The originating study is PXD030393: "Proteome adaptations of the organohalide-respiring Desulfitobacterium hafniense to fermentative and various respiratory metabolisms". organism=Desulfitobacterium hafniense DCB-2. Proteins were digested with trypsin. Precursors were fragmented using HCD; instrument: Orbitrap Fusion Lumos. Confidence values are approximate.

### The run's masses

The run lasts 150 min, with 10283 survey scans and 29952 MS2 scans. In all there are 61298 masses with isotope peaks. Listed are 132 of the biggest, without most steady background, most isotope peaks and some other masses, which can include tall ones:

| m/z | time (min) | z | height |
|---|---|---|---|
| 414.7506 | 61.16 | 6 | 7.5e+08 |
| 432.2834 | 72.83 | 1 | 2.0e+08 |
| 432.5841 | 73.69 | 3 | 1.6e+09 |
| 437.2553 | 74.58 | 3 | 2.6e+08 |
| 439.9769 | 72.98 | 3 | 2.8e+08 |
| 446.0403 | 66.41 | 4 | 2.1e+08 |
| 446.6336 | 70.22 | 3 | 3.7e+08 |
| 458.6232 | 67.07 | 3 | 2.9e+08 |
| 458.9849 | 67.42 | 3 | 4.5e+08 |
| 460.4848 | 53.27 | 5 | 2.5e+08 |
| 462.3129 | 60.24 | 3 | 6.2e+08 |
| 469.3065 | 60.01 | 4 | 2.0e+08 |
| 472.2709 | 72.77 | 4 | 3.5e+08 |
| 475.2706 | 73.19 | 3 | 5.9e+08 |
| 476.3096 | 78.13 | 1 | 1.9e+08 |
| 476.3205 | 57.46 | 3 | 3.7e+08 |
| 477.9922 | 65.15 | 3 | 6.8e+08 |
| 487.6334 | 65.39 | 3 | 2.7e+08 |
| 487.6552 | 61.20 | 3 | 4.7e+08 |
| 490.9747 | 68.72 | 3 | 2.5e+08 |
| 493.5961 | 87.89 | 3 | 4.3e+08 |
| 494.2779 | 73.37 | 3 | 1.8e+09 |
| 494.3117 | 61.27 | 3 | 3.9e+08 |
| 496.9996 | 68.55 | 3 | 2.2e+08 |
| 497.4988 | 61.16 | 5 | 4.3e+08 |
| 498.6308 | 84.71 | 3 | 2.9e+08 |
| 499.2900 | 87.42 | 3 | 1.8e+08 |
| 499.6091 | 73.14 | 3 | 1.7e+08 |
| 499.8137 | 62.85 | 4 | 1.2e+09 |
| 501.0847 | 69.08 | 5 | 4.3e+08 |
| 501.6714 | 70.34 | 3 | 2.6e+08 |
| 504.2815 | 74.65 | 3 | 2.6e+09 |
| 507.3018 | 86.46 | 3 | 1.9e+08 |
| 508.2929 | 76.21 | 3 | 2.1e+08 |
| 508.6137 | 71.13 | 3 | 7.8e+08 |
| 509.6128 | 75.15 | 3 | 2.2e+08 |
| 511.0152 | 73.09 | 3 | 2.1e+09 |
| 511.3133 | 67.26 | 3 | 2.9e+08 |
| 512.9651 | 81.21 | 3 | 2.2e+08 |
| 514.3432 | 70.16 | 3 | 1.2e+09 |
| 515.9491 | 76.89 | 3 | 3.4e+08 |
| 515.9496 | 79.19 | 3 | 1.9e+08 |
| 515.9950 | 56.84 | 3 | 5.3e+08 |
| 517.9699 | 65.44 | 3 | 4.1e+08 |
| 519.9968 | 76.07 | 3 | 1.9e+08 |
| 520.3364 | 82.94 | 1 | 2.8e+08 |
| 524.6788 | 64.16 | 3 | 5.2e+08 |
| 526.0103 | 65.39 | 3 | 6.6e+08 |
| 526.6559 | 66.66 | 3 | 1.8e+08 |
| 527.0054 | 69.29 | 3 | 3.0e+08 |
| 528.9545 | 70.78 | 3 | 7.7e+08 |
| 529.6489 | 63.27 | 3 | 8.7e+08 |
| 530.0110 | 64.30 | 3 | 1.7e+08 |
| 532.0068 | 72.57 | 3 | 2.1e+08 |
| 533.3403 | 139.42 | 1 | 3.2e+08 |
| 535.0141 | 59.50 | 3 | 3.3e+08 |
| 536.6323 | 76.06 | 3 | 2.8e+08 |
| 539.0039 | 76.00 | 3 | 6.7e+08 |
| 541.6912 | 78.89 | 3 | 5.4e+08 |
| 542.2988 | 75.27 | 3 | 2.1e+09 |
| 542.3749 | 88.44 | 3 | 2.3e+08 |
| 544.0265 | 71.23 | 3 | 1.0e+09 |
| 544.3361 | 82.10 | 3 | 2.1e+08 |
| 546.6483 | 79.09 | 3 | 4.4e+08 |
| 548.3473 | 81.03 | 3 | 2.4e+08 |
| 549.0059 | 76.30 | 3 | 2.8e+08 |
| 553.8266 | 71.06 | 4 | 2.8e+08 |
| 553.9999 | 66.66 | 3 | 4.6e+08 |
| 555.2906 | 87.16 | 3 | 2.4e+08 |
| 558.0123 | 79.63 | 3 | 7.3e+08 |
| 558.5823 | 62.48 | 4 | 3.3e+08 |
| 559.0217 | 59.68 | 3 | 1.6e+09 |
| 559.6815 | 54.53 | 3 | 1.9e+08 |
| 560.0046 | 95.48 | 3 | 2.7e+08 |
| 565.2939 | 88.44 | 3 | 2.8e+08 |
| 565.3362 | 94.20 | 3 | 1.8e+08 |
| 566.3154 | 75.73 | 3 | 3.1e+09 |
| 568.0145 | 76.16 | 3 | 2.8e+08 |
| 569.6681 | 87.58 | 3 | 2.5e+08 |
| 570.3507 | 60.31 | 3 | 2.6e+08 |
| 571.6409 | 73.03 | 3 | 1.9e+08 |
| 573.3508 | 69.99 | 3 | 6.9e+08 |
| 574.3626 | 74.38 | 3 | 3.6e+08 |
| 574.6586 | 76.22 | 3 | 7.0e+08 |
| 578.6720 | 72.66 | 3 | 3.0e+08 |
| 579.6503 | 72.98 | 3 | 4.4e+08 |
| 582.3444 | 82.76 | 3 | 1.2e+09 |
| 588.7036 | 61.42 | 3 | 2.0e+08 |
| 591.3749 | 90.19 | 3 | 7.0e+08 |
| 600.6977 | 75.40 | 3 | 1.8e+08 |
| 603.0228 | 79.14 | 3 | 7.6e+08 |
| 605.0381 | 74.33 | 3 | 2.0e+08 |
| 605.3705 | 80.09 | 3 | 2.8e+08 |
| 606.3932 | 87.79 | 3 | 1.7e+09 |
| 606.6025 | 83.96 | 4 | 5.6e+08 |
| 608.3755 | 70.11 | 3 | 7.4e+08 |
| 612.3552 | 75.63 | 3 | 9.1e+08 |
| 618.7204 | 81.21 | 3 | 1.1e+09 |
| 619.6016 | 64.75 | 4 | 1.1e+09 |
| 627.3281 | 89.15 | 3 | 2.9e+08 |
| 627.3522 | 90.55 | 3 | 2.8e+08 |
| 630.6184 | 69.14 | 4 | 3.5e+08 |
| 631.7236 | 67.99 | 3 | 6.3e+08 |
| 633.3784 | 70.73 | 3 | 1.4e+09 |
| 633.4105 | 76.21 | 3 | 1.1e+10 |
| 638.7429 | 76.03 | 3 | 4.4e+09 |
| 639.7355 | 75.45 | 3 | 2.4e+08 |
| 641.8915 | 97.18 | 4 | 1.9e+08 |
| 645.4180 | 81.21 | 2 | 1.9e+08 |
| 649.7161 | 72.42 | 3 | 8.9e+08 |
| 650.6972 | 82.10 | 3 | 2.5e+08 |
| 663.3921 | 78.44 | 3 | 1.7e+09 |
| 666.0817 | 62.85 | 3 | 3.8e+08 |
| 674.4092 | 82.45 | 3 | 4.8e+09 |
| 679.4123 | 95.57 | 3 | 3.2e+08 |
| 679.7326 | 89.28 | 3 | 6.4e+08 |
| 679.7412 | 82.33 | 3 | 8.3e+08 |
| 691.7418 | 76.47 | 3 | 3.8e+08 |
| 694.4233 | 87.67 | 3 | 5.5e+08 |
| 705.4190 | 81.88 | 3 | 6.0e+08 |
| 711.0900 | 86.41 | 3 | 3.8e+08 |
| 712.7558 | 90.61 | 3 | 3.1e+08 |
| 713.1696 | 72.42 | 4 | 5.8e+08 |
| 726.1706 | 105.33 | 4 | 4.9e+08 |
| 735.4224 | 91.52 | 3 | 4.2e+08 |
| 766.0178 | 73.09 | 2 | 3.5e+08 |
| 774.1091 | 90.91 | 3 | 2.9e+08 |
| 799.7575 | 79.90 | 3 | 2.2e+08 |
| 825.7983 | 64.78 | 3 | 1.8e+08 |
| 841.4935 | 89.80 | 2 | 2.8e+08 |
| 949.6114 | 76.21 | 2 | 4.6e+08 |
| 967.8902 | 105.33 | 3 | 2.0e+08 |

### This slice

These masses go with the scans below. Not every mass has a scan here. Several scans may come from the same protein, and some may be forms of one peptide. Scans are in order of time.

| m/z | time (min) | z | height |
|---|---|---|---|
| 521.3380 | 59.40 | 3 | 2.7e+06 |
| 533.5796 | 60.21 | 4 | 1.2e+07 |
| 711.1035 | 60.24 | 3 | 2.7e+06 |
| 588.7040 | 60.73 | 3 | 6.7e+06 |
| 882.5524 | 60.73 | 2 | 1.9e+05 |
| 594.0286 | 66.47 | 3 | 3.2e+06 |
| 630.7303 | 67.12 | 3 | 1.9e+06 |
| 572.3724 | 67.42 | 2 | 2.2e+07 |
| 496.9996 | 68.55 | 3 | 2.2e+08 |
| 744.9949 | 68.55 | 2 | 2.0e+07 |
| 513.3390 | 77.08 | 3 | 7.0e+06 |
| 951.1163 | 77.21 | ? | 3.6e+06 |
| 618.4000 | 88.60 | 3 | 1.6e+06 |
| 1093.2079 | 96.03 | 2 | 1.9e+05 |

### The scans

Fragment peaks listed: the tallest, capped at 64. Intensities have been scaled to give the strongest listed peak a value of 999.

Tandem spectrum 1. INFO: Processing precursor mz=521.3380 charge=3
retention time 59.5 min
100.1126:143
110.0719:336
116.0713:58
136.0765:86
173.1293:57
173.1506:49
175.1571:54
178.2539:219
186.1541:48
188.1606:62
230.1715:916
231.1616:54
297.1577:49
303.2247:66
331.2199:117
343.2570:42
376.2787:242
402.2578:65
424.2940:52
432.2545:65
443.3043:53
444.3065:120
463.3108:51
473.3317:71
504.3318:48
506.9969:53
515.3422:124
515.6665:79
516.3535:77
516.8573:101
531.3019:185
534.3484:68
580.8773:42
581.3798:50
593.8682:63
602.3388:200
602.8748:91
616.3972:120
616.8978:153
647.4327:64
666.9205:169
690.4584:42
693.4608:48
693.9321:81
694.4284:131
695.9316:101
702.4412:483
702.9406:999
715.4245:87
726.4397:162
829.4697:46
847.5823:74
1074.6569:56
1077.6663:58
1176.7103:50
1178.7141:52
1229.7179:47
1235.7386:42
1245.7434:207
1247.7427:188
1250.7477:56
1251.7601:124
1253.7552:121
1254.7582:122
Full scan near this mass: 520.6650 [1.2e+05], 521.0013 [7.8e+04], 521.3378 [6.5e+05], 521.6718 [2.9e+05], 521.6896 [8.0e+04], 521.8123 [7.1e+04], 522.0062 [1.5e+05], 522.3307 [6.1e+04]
Candidate sequences:
- [+229.1629]-TAEAINK[+229.1629]K[+229.1629]: 0.99
Assignments: 376.28 -> y1, 847.58 -> y3, 424.29 -> y3^2+, 516.35 -> y5^2+, 580.88 -> y6^2+, 616.40 -> y7^2+, 331.22 -> b1, 402.26 -> b2, 531.30 -> b3, 602.34 -> b4, 715.42 -> b5, 829.47 -> b6, 593.87 -> b7^2+, 303.22 -> a1, 515.67 -> parent-NH3^3+, 230.17 -> cleaved tag, 581.38 -> y6^2+ isotope, 616.90 -> y7^2+ isotope

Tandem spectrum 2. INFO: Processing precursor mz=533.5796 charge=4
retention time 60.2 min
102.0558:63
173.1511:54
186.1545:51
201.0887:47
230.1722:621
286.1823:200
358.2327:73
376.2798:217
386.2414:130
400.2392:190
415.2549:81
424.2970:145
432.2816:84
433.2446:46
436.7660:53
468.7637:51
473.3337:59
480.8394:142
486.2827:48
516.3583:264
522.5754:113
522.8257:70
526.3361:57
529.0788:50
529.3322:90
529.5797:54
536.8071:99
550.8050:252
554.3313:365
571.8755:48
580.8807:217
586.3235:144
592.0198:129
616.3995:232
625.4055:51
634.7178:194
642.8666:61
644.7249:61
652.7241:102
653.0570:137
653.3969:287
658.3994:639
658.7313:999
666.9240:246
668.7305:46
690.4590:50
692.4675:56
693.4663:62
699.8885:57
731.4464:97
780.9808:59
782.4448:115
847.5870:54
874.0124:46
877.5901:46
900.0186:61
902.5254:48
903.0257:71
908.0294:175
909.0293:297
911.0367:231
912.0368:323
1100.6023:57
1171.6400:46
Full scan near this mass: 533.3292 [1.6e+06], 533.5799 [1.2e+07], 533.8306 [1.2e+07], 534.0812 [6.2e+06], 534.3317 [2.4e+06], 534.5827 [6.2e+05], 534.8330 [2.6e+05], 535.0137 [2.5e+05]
Compared with scan 1, the neutral mass is about 569.30 Da heavier. Shared peaks include scan 1's y1, y3, y3^2+, y5^2+, y6^2+ and y7^2+. Shifted by that mass: scan 1's b3 to 1100.60 (b9 here), b4 to 1171.64 (b10 here).
Candidate sequences:
- [+229.1629]-GAGRVETAEAINK[+229.1629]K[+229.1629]: 0.99
Assignments: 376.28 -> y1, 847.59 -> y3, 424.30 -> y3^2+, 480.84 -> y4^2+, 516.36 -> y5^2+, 580.88 -> y6^2+, 616.40 -> y7^2+, 666.92 -> y8^2+, 731.45 -> y9^2+, 780.98 -> y10^2+, 358.23 -> b2, 415.25 -> b3, 286.18 -> b4^2+, 400.24 -> b6^2+, 486.28 -> b8^2+, 1100.60 -> b9, 550.81 -> b9^2+, 1171.64 -> b10, 586.32 -> b10^2+, 642.87 -> b11^2+, 699.89 -> b12^2+, 571.88 -> y6-H2O^2+, 554.33 -> b4-NH3, 653.40 -> b5-NH3, 782.44 -> b6-NH3, 529.08 -> parent-H2O^4+, 201.09 -> int. AE, 102.06 -> imm E, 230.17 -> cleaved tag, 529.33 -> parent-H2O^4+ isotope, 529.58 -> parent-H2O^4+ 2nd isotope

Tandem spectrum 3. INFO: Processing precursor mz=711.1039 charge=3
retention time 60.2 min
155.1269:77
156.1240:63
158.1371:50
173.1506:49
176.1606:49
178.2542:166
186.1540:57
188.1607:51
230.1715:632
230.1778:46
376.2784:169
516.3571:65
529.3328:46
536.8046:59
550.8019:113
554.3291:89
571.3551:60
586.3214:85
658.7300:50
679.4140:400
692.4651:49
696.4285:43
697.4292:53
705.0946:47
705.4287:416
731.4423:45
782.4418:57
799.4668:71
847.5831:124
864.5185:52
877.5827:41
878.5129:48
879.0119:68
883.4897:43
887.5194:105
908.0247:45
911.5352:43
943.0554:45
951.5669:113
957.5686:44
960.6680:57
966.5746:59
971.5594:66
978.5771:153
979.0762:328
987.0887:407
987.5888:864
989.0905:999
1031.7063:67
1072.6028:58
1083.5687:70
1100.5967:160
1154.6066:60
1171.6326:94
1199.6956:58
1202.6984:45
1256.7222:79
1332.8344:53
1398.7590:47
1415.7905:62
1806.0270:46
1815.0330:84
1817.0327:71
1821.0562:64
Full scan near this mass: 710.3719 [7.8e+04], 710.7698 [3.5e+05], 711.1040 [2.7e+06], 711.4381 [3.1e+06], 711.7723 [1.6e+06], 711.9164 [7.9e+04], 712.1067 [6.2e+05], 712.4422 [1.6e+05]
The same neutral mass as scan 2, in a different charge state and at about the same time. Recurring here: scan 2's b9, b9^2+, b10, b10^2+, y1, y3, y5^2+ and y9^2+.
Candidate sequences:
- [+229.1629]-GAGRVETAEAINK[+229.1629]K[+229.1629]: 0.99
Assignments: 376.28 -> y1, 847.58 -> y3, 960.67 -> y4, 1031.71 -> y5, 516.36 -> y5^2+, 1332.83 -> y8, 731.44 -> y9^2+, 571.36 -> b4, 799.47 -> b6, 971.56 -> b8, 1100.60 -> b9, 550.80 -> b9^2+, 1171.63 -> b10, 586.32 -> b10^2+, 1398.76 -> b12, 878.51 -> b13^2+, 554.33 -> b4-NH3, 782.44 -> b6-NH3, 883.49 -> b7-NH3, 1083.57 -> b9-NH3, 1154.61 -> b10-NH3, 1072.60 -> a9, 705.09 -> parent-H2O^3+, 705.43 -> parent-NH3^3+, 230.17 -> cleaved tag, 879.01 -> b13^2+ isotope

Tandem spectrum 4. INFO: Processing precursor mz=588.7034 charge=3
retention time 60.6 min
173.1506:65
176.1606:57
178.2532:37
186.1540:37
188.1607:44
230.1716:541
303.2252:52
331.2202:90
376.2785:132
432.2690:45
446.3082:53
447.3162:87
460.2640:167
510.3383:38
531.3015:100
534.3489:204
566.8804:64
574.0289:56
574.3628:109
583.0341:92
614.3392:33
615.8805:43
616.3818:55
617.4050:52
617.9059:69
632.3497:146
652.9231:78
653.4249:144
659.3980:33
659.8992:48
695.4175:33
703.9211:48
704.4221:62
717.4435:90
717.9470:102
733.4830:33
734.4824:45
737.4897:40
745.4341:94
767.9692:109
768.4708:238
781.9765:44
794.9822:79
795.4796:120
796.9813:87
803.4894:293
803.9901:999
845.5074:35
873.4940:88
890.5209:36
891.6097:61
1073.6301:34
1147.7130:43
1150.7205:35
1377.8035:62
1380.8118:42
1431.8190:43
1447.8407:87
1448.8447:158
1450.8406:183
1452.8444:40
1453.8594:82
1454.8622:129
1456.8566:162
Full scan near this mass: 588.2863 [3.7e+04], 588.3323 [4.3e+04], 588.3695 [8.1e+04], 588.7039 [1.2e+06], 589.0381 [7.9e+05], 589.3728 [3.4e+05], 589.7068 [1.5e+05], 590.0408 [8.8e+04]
Candidate sequences:
- [+229.1629]-TEATLQK[+229.1629]SAK[+229.1629]: 0.99
Assignments: 376.28 -> y1, 447.32 -> y2, 534.35 -> y3, 891.61 -> y4, 446.31 -> y4^2+, 510.34 -> y5^2+, 566.88 -> y6^2+, 617.41 -> y7^2+, 652.92 -> y8^2+, 717.44 -> y9^2+, 331.22 -> b1, 460.26 -> b2, 531.30 -> b3, 632.35 -> b4, 745.43 -> b5, 873.49 -> b6, 615.88 -> b7^2+, 659.40 -> b8^2+, 614.34 -> b4-H2O, 303.23 -> a1, 432.27 -> a2, 583.03 -> parent-NH3^3+, 230.17 -> cleaved tag, 616.38 -> b7^2+ isotope, 617.91 -> y7^2+ isotope, 659.90 -> b8^2+ isotope, 717.95 -> y9^2+ isotope

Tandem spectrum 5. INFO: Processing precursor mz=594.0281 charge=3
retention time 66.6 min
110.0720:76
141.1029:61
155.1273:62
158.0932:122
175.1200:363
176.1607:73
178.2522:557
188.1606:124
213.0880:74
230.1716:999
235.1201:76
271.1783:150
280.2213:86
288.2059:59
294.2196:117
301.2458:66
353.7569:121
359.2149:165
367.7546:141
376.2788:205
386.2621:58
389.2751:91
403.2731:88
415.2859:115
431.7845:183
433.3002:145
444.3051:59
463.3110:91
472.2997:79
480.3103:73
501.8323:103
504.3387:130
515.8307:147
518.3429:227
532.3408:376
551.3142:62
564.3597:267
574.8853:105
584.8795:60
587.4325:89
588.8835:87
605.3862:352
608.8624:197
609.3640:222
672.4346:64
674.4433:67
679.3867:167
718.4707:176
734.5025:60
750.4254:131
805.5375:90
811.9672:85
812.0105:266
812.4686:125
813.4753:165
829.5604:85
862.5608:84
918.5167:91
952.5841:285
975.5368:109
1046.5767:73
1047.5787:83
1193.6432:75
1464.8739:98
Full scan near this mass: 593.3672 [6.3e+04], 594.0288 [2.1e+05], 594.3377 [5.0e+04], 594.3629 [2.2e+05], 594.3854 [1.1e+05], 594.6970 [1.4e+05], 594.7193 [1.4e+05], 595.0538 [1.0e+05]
Candidate sequences:
- [+229.1629]-K[+229.1629]FAGPAADTSK[+229.1629]: 0.99
Assignments: 376.28 -> y1, 463.31 -> y2, 564.36 -> y3, 679.39 -> y4, 750.43 -> y5, 918.52 -> y7, 975.54 -> y8, 1046.58 -> y9, 1193.64 -> y10, 587.43 -> b1, 294.22 -> b1^2+, 734.50 -> b2, 367.75 -> b2^2+, 805.54 -> b3, 403.27 -> b3^2+, 862.56 -> b4, 431.78 -> b4^2+, 480.31 -> b5^2+, 515.83 -> b6^2+, 608.86 -> b8^2+, 230.17 -> cleaved tag, 609.36 -> b8^2+ isotope, 1047.58 -> y9 isotope

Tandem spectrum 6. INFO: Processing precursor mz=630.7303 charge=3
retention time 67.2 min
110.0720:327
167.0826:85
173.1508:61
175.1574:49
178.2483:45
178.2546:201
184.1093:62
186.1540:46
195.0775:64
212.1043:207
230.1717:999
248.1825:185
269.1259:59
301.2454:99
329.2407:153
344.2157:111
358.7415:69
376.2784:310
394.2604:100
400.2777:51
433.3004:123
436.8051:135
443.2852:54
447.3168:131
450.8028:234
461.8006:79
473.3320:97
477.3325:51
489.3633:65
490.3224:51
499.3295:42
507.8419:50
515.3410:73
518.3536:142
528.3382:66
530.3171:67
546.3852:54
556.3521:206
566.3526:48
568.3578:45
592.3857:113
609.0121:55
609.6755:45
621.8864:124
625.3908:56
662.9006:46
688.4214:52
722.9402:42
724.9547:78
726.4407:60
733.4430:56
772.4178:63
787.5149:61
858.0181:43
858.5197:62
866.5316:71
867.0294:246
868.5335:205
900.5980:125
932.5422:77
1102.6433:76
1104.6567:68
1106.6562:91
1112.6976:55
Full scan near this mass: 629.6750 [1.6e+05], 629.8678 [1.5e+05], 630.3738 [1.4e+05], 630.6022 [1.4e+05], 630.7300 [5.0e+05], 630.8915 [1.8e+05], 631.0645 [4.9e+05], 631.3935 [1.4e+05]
Candidate sequences:
- [+229.1629]-NVSVTEQK[+229.1629]VAK[+229.1629]: 0.80
- none of these: 0.20
Assignments: 376.28 -> y1, 447.32 -> y2, 546.39 -> y3, 344.22 -> b1, 443.29 -> b2, 530.32 -> b3, 507.84 -> y5-NH3^2+, 230.17 -> cleaved tag

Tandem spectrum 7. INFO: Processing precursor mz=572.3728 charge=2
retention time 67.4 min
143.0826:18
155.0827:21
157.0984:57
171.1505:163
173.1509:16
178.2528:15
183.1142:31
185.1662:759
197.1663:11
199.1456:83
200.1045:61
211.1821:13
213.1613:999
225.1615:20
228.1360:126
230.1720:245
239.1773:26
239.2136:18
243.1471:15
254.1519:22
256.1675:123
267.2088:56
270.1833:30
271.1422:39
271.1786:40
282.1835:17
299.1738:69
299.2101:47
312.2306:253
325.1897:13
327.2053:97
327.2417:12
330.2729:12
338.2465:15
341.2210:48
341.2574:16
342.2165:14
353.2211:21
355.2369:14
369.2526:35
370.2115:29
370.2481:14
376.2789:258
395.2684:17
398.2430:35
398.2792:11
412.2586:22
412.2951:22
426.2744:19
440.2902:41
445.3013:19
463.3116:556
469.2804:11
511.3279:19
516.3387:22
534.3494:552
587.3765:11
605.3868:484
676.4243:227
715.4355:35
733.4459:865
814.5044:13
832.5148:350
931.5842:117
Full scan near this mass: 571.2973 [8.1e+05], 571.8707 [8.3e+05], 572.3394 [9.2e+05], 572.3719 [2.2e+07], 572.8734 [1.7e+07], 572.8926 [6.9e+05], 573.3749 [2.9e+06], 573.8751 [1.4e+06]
Candidate sequences:
- VIVVGAAASK[+229.1629]: 0.99
Assignments: 376.28 -> y1, 463.31 -> y2, 534.35 -> y3, 605.39 -> y4, 676.42 -> y5, 733.45 -> y6, 832.51 -> y7, 931.58 -> y8, 213.16 -> b2, 312.23 -> b3, 445.30 -> y2-H2O, 516.34 -> y3-H2O, 587.38 -> y4-H2O, 715.44 -> y6-H2O, 814.50 -> y7-H2O, 185.17 -> a2, 143.08 -> int. AA, 157.10 -> int. VG, 171.15 -> int. VV-CO, 199.15 -> int. VV, 200.10 -> int. GAA, 228.14 -> int. VGA, 256.17 -> int. VVG, 271.14 -> int. GAAA, 299.17 -> int. VGAA, 327.21 -> int. VVGA, 369.25 -> int. IVVG, 230.17 -> cleaved tag

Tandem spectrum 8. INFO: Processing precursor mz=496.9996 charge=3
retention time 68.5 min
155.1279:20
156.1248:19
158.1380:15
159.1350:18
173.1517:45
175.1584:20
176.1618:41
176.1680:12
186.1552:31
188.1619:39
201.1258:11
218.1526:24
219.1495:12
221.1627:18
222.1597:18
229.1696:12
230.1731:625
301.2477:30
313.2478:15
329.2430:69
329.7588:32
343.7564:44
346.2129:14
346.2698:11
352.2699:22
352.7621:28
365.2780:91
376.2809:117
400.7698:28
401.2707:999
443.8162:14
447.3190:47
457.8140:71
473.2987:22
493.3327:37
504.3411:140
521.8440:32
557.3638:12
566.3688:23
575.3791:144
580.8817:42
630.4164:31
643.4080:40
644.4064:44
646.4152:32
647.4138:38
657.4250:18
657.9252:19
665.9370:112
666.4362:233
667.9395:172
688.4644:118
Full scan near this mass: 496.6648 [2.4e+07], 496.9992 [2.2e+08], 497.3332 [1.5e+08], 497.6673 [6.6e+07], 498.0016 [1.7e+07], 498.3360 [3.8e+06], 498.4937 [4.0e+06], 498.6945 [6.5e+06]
Candidate sequences:
- [+229.1629]-VK[+229.1629]DIAGAK[+229.1629]: 0.99
Assignments: 376.28 -> y1, 447.32 -> y2, 504.34 -> y3, 575.38 -> y4, 688.46 -> y5, 580.88 -> y7^2+, 329.24 -> b1, 343.76 -> b2^2+, 401.27 -> b3^2+, 457.81 -> b4^2+, 493.33 -> b5^2+, 521.84 -> b6^2+, 557.36 -> b7^2+, 301.25 -> a1, 473.30 -> int. K[+229.1629]D, 657.43 -> int. K[+229.1629]DIA, 230.17 -> cleaved tag

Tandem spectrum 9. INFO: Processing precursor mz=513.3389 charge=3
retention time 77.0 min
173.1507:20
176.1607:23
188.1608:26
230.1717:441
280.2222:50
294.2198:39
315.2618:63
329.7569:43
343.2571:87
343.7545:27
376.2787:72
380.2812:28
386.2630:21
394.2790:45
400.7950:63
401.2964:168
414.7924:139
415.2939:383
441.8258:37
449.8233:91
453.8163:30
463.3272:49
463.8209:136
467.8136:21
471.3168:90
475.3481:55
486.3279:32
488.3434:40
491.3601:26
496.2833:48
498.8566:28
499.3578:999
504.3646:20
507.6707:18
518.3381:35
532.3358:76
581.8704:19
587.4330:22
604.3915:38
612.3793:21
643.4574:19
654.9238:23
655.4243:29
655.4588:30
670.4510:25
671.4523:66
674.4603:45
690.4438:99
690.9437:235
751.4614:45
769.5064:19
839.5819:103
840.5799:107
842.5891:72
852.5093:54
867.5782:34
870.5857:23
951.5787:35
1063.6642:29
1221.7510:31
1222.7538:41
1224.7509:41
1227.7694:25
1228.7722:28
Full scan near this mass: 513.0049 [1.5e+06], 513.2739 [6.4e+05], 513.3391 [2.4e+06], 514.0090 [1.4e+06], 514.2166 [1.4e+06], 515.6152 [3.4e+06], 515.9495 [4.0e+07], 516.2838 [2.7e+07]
Candidate sequences:
- [+229.1629]-K[+229.1629]VTFEVK[+229.1629]: 0.90
Assignments: 376.28 -> y1, 475.35 -> y2, 604.39 -> y3, 751.46 -> y4, 852.51 -> y5, 951.58 -> y6, 587.43 -> b1, 294.22 -> b1^2+, 343.75 -> b2^2+, 394.28 -> b3^2+, 467.81 -> b4^2+, 1063.66 -> b5, 532.34 -> b5^2+, 581.87 -> b6^2+, 769.51 -> parent^2+, 230.17 -> cleaved tag

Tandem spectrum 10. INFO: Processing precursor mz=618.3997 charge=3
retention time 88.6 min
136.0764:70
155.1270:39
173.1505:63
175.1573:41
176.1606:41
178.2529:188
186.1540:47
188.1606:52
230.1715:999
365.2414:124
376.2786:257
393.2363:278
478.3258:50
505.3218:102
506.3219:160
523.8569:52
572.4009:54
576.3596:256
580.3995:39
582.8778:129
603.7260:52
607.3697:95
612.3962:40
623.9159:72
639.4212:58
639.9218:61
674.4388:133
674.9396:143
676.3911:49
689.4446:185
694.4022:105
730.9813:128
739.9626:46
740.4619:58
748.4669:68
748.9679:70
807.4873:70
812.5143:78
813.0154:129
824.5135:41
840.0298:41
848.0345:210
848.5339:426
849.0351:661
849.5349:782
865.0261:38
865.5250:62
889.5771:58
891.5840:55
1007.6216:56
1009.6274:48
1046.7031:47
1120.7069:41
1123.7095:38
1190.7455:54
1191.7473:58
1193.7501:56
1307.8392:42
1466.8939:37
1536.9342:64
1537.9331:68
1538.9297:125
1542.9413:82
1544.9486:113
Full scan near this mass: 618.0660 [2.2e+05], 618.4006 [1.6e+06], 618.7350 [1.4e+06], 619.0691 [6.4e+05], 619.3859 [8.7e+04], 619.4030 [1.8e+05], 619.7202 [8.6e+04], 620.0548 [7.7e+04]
Candidate sequences:
- [+229.1629]-YLTSIK[+229.1629]IAEK[+229.1629]: 0.99
Assignments: 376.28 -> y1, 505.32 -> y2, 576.36 -> y3, 689.44 -> y4, 1046.70 -> y5, 523.86 -> y5^2+, 580.40 -> y6^2+, 623.92 -> y7^2+, 674.44 -> y8^2+, 730.98 -> y9^2+, 393.24 -> b1, 506.32 -> b2, 607.37 -> b3, 694.40 -> b4, 807.49 -> b5, 582.88 -> b6^2+, 639.42 -> b7^2+, 674.94 -> b8^2+, 676.39 -> b4-H2O, 365.24 -> a1, 478.33 -> a2, 612.40 -> parent-H2O^3+, 136.08 -> imm Y, 230.17 -> cleaved tag, 639.92 -> b7^2+ isotope

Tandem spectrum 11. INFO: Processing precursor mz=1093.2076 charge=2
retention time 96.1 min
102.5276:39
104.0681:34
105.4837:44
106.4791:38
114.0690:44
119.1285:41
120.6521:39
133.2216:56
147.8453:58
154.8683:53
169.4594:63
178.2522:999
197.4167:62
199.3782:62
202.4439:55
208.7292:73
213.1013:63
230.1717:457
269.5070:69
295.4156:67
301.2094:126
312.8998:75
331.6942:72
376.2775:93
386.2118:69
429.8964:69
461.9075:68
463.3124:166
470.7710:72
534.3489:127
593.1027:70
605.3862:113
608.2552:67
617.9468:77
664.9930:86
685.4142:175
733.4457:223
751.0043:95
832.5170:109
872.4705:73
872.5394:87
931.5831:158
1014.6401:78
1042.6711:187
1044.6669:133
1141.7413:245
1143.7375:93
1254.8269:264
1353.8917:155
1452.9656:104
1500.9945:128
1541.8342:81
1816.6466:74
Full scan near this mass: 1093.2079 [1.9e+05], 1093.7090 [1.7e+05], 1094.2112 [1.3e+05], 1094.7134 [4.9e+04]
Against scan 7, this peptide measures about 1041.67 Da heavier. Shared peaks include scan 7's y1, y2, y3, y4, y6, y7 and y8. Moved by the same mass: that scan's b2 to 1254.83 (b8 here), b3 to 1353.89 (b9 here).
Candidate sequences:
- [+229.1629]-ALGVDK[+229.1629]VIVVGAAASK[+229.1629]: 0.99
Assignments: 376.28 -> y1, 463.31 -> y2, 534.35 -> y3, 605.39 -> y4, 733.45 -> y6, 832.52 -> y7, 931.58 -> y8, 1044.67 -> y9, 1143.74 -> y10, 1500.99 -> y11, 751.00 -> y11^2+, 301.21 -> b1, 685.41 -> b5, 1042.67 -> b6, 1141.74 -> b7, 1254.83 -> b8, 1353.89 -> b9, 1452.97 -> b10, 230.17 -> cleaved tag

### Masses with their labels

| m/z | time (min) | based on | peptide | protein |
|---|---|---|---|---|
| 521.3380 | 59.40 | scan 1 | [+229.1629]-TAEAINK[+229.1629]K[+229.1629] | Putative cell wall binding repeat 2-containing protein (B8FWI6) |
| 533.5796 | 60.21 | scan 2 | [+229.1629]-GAGRVETAEAINK[+229.1629]K[+229.1629] | Putative cell wall binding repeat 2-containing protein (B8FWI6) |
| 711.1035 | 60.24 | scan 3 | [+229.1629]-GAGRVETAEAINK[+229.1629]K[+229.1629] | Putative cell wall binding repeat 2-containing protein (B8FWI6) |
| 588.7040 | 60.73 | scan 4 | [+229.1629]-TEATLQK[+229.1629]SAK[+229.1629] | Putative cell wall binding repeat 2-containing protein (B8FWI6) |
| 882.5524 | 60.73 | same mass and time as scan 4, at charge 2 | [+229.1629]-TEATLQK[+229.1629]SAK[+229.1629] | Putative cell wall binding repeat 2-containing protein (B8FWI6) |
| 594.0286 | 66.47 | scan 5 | [+229.1629]-K[+229.1629]FAGPAADTSK[+229.1629] | Putative cell wall binding repeat 2-containing protein (B8FWI6) |
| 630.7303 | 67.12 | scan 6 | [+229.1629]-NVSVTEQK[+229.1629]VAK[+229.1629] (uncertain) | Putative cell wall binding repeat 2-containing protein (B8FWI6), if the peptide is right |
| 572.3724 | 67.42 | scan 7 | VIVVGAAASK[+229.1629] | Putative cell wall binding repeat 2-containing protein (B8FWI6) |
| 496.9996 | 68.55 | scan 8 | [+229.1629]-VK[+229.1629]DIAGAK[+229.1629] | Putative cell wall binding repeat 2-containing protein (B8FWI6) |
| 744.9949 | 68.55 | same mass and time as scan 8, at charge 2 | [+229.1629]-VK[+229.1629]DIAGAK[+229.1629] | Putative cell wall binding repeat 2-containing protein (B8FWI6) |
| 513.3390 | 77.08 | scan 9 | [+229.1629]-K[+229.1629]VTFEVK[+229.1629] | Putative cell wall binding repeat 2-containing protein (B8FWI6) |
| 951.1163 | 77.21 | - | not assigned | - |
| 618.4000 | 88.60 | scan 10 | [+229.1629]-YLTSIK[+229.1629]IAEK[+229.1629] | Putative cell wall binding repeat 2-containing protein (B8FWI6) |
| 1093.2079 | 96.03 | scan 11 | [+229.1629]-ALGVDK[+229.1629]VIVVGAAASK[+229.1629] | Putative cell wall binding repeat 2-containing protein (B8FWI6) |

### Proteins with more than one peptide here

- Scans 1, 2, 3, 4, 5, 7, 8, 9, 10 and 11: 9 peptides of Putative cell wall binding repeat 2-containing protein (Dhaf_4483, B8FWI6). These scans cover residues 40-49, 102-117, 135-148, 205-212, 326-342 and 359-368 of its 1135 residues. Scan 6 may belong here too.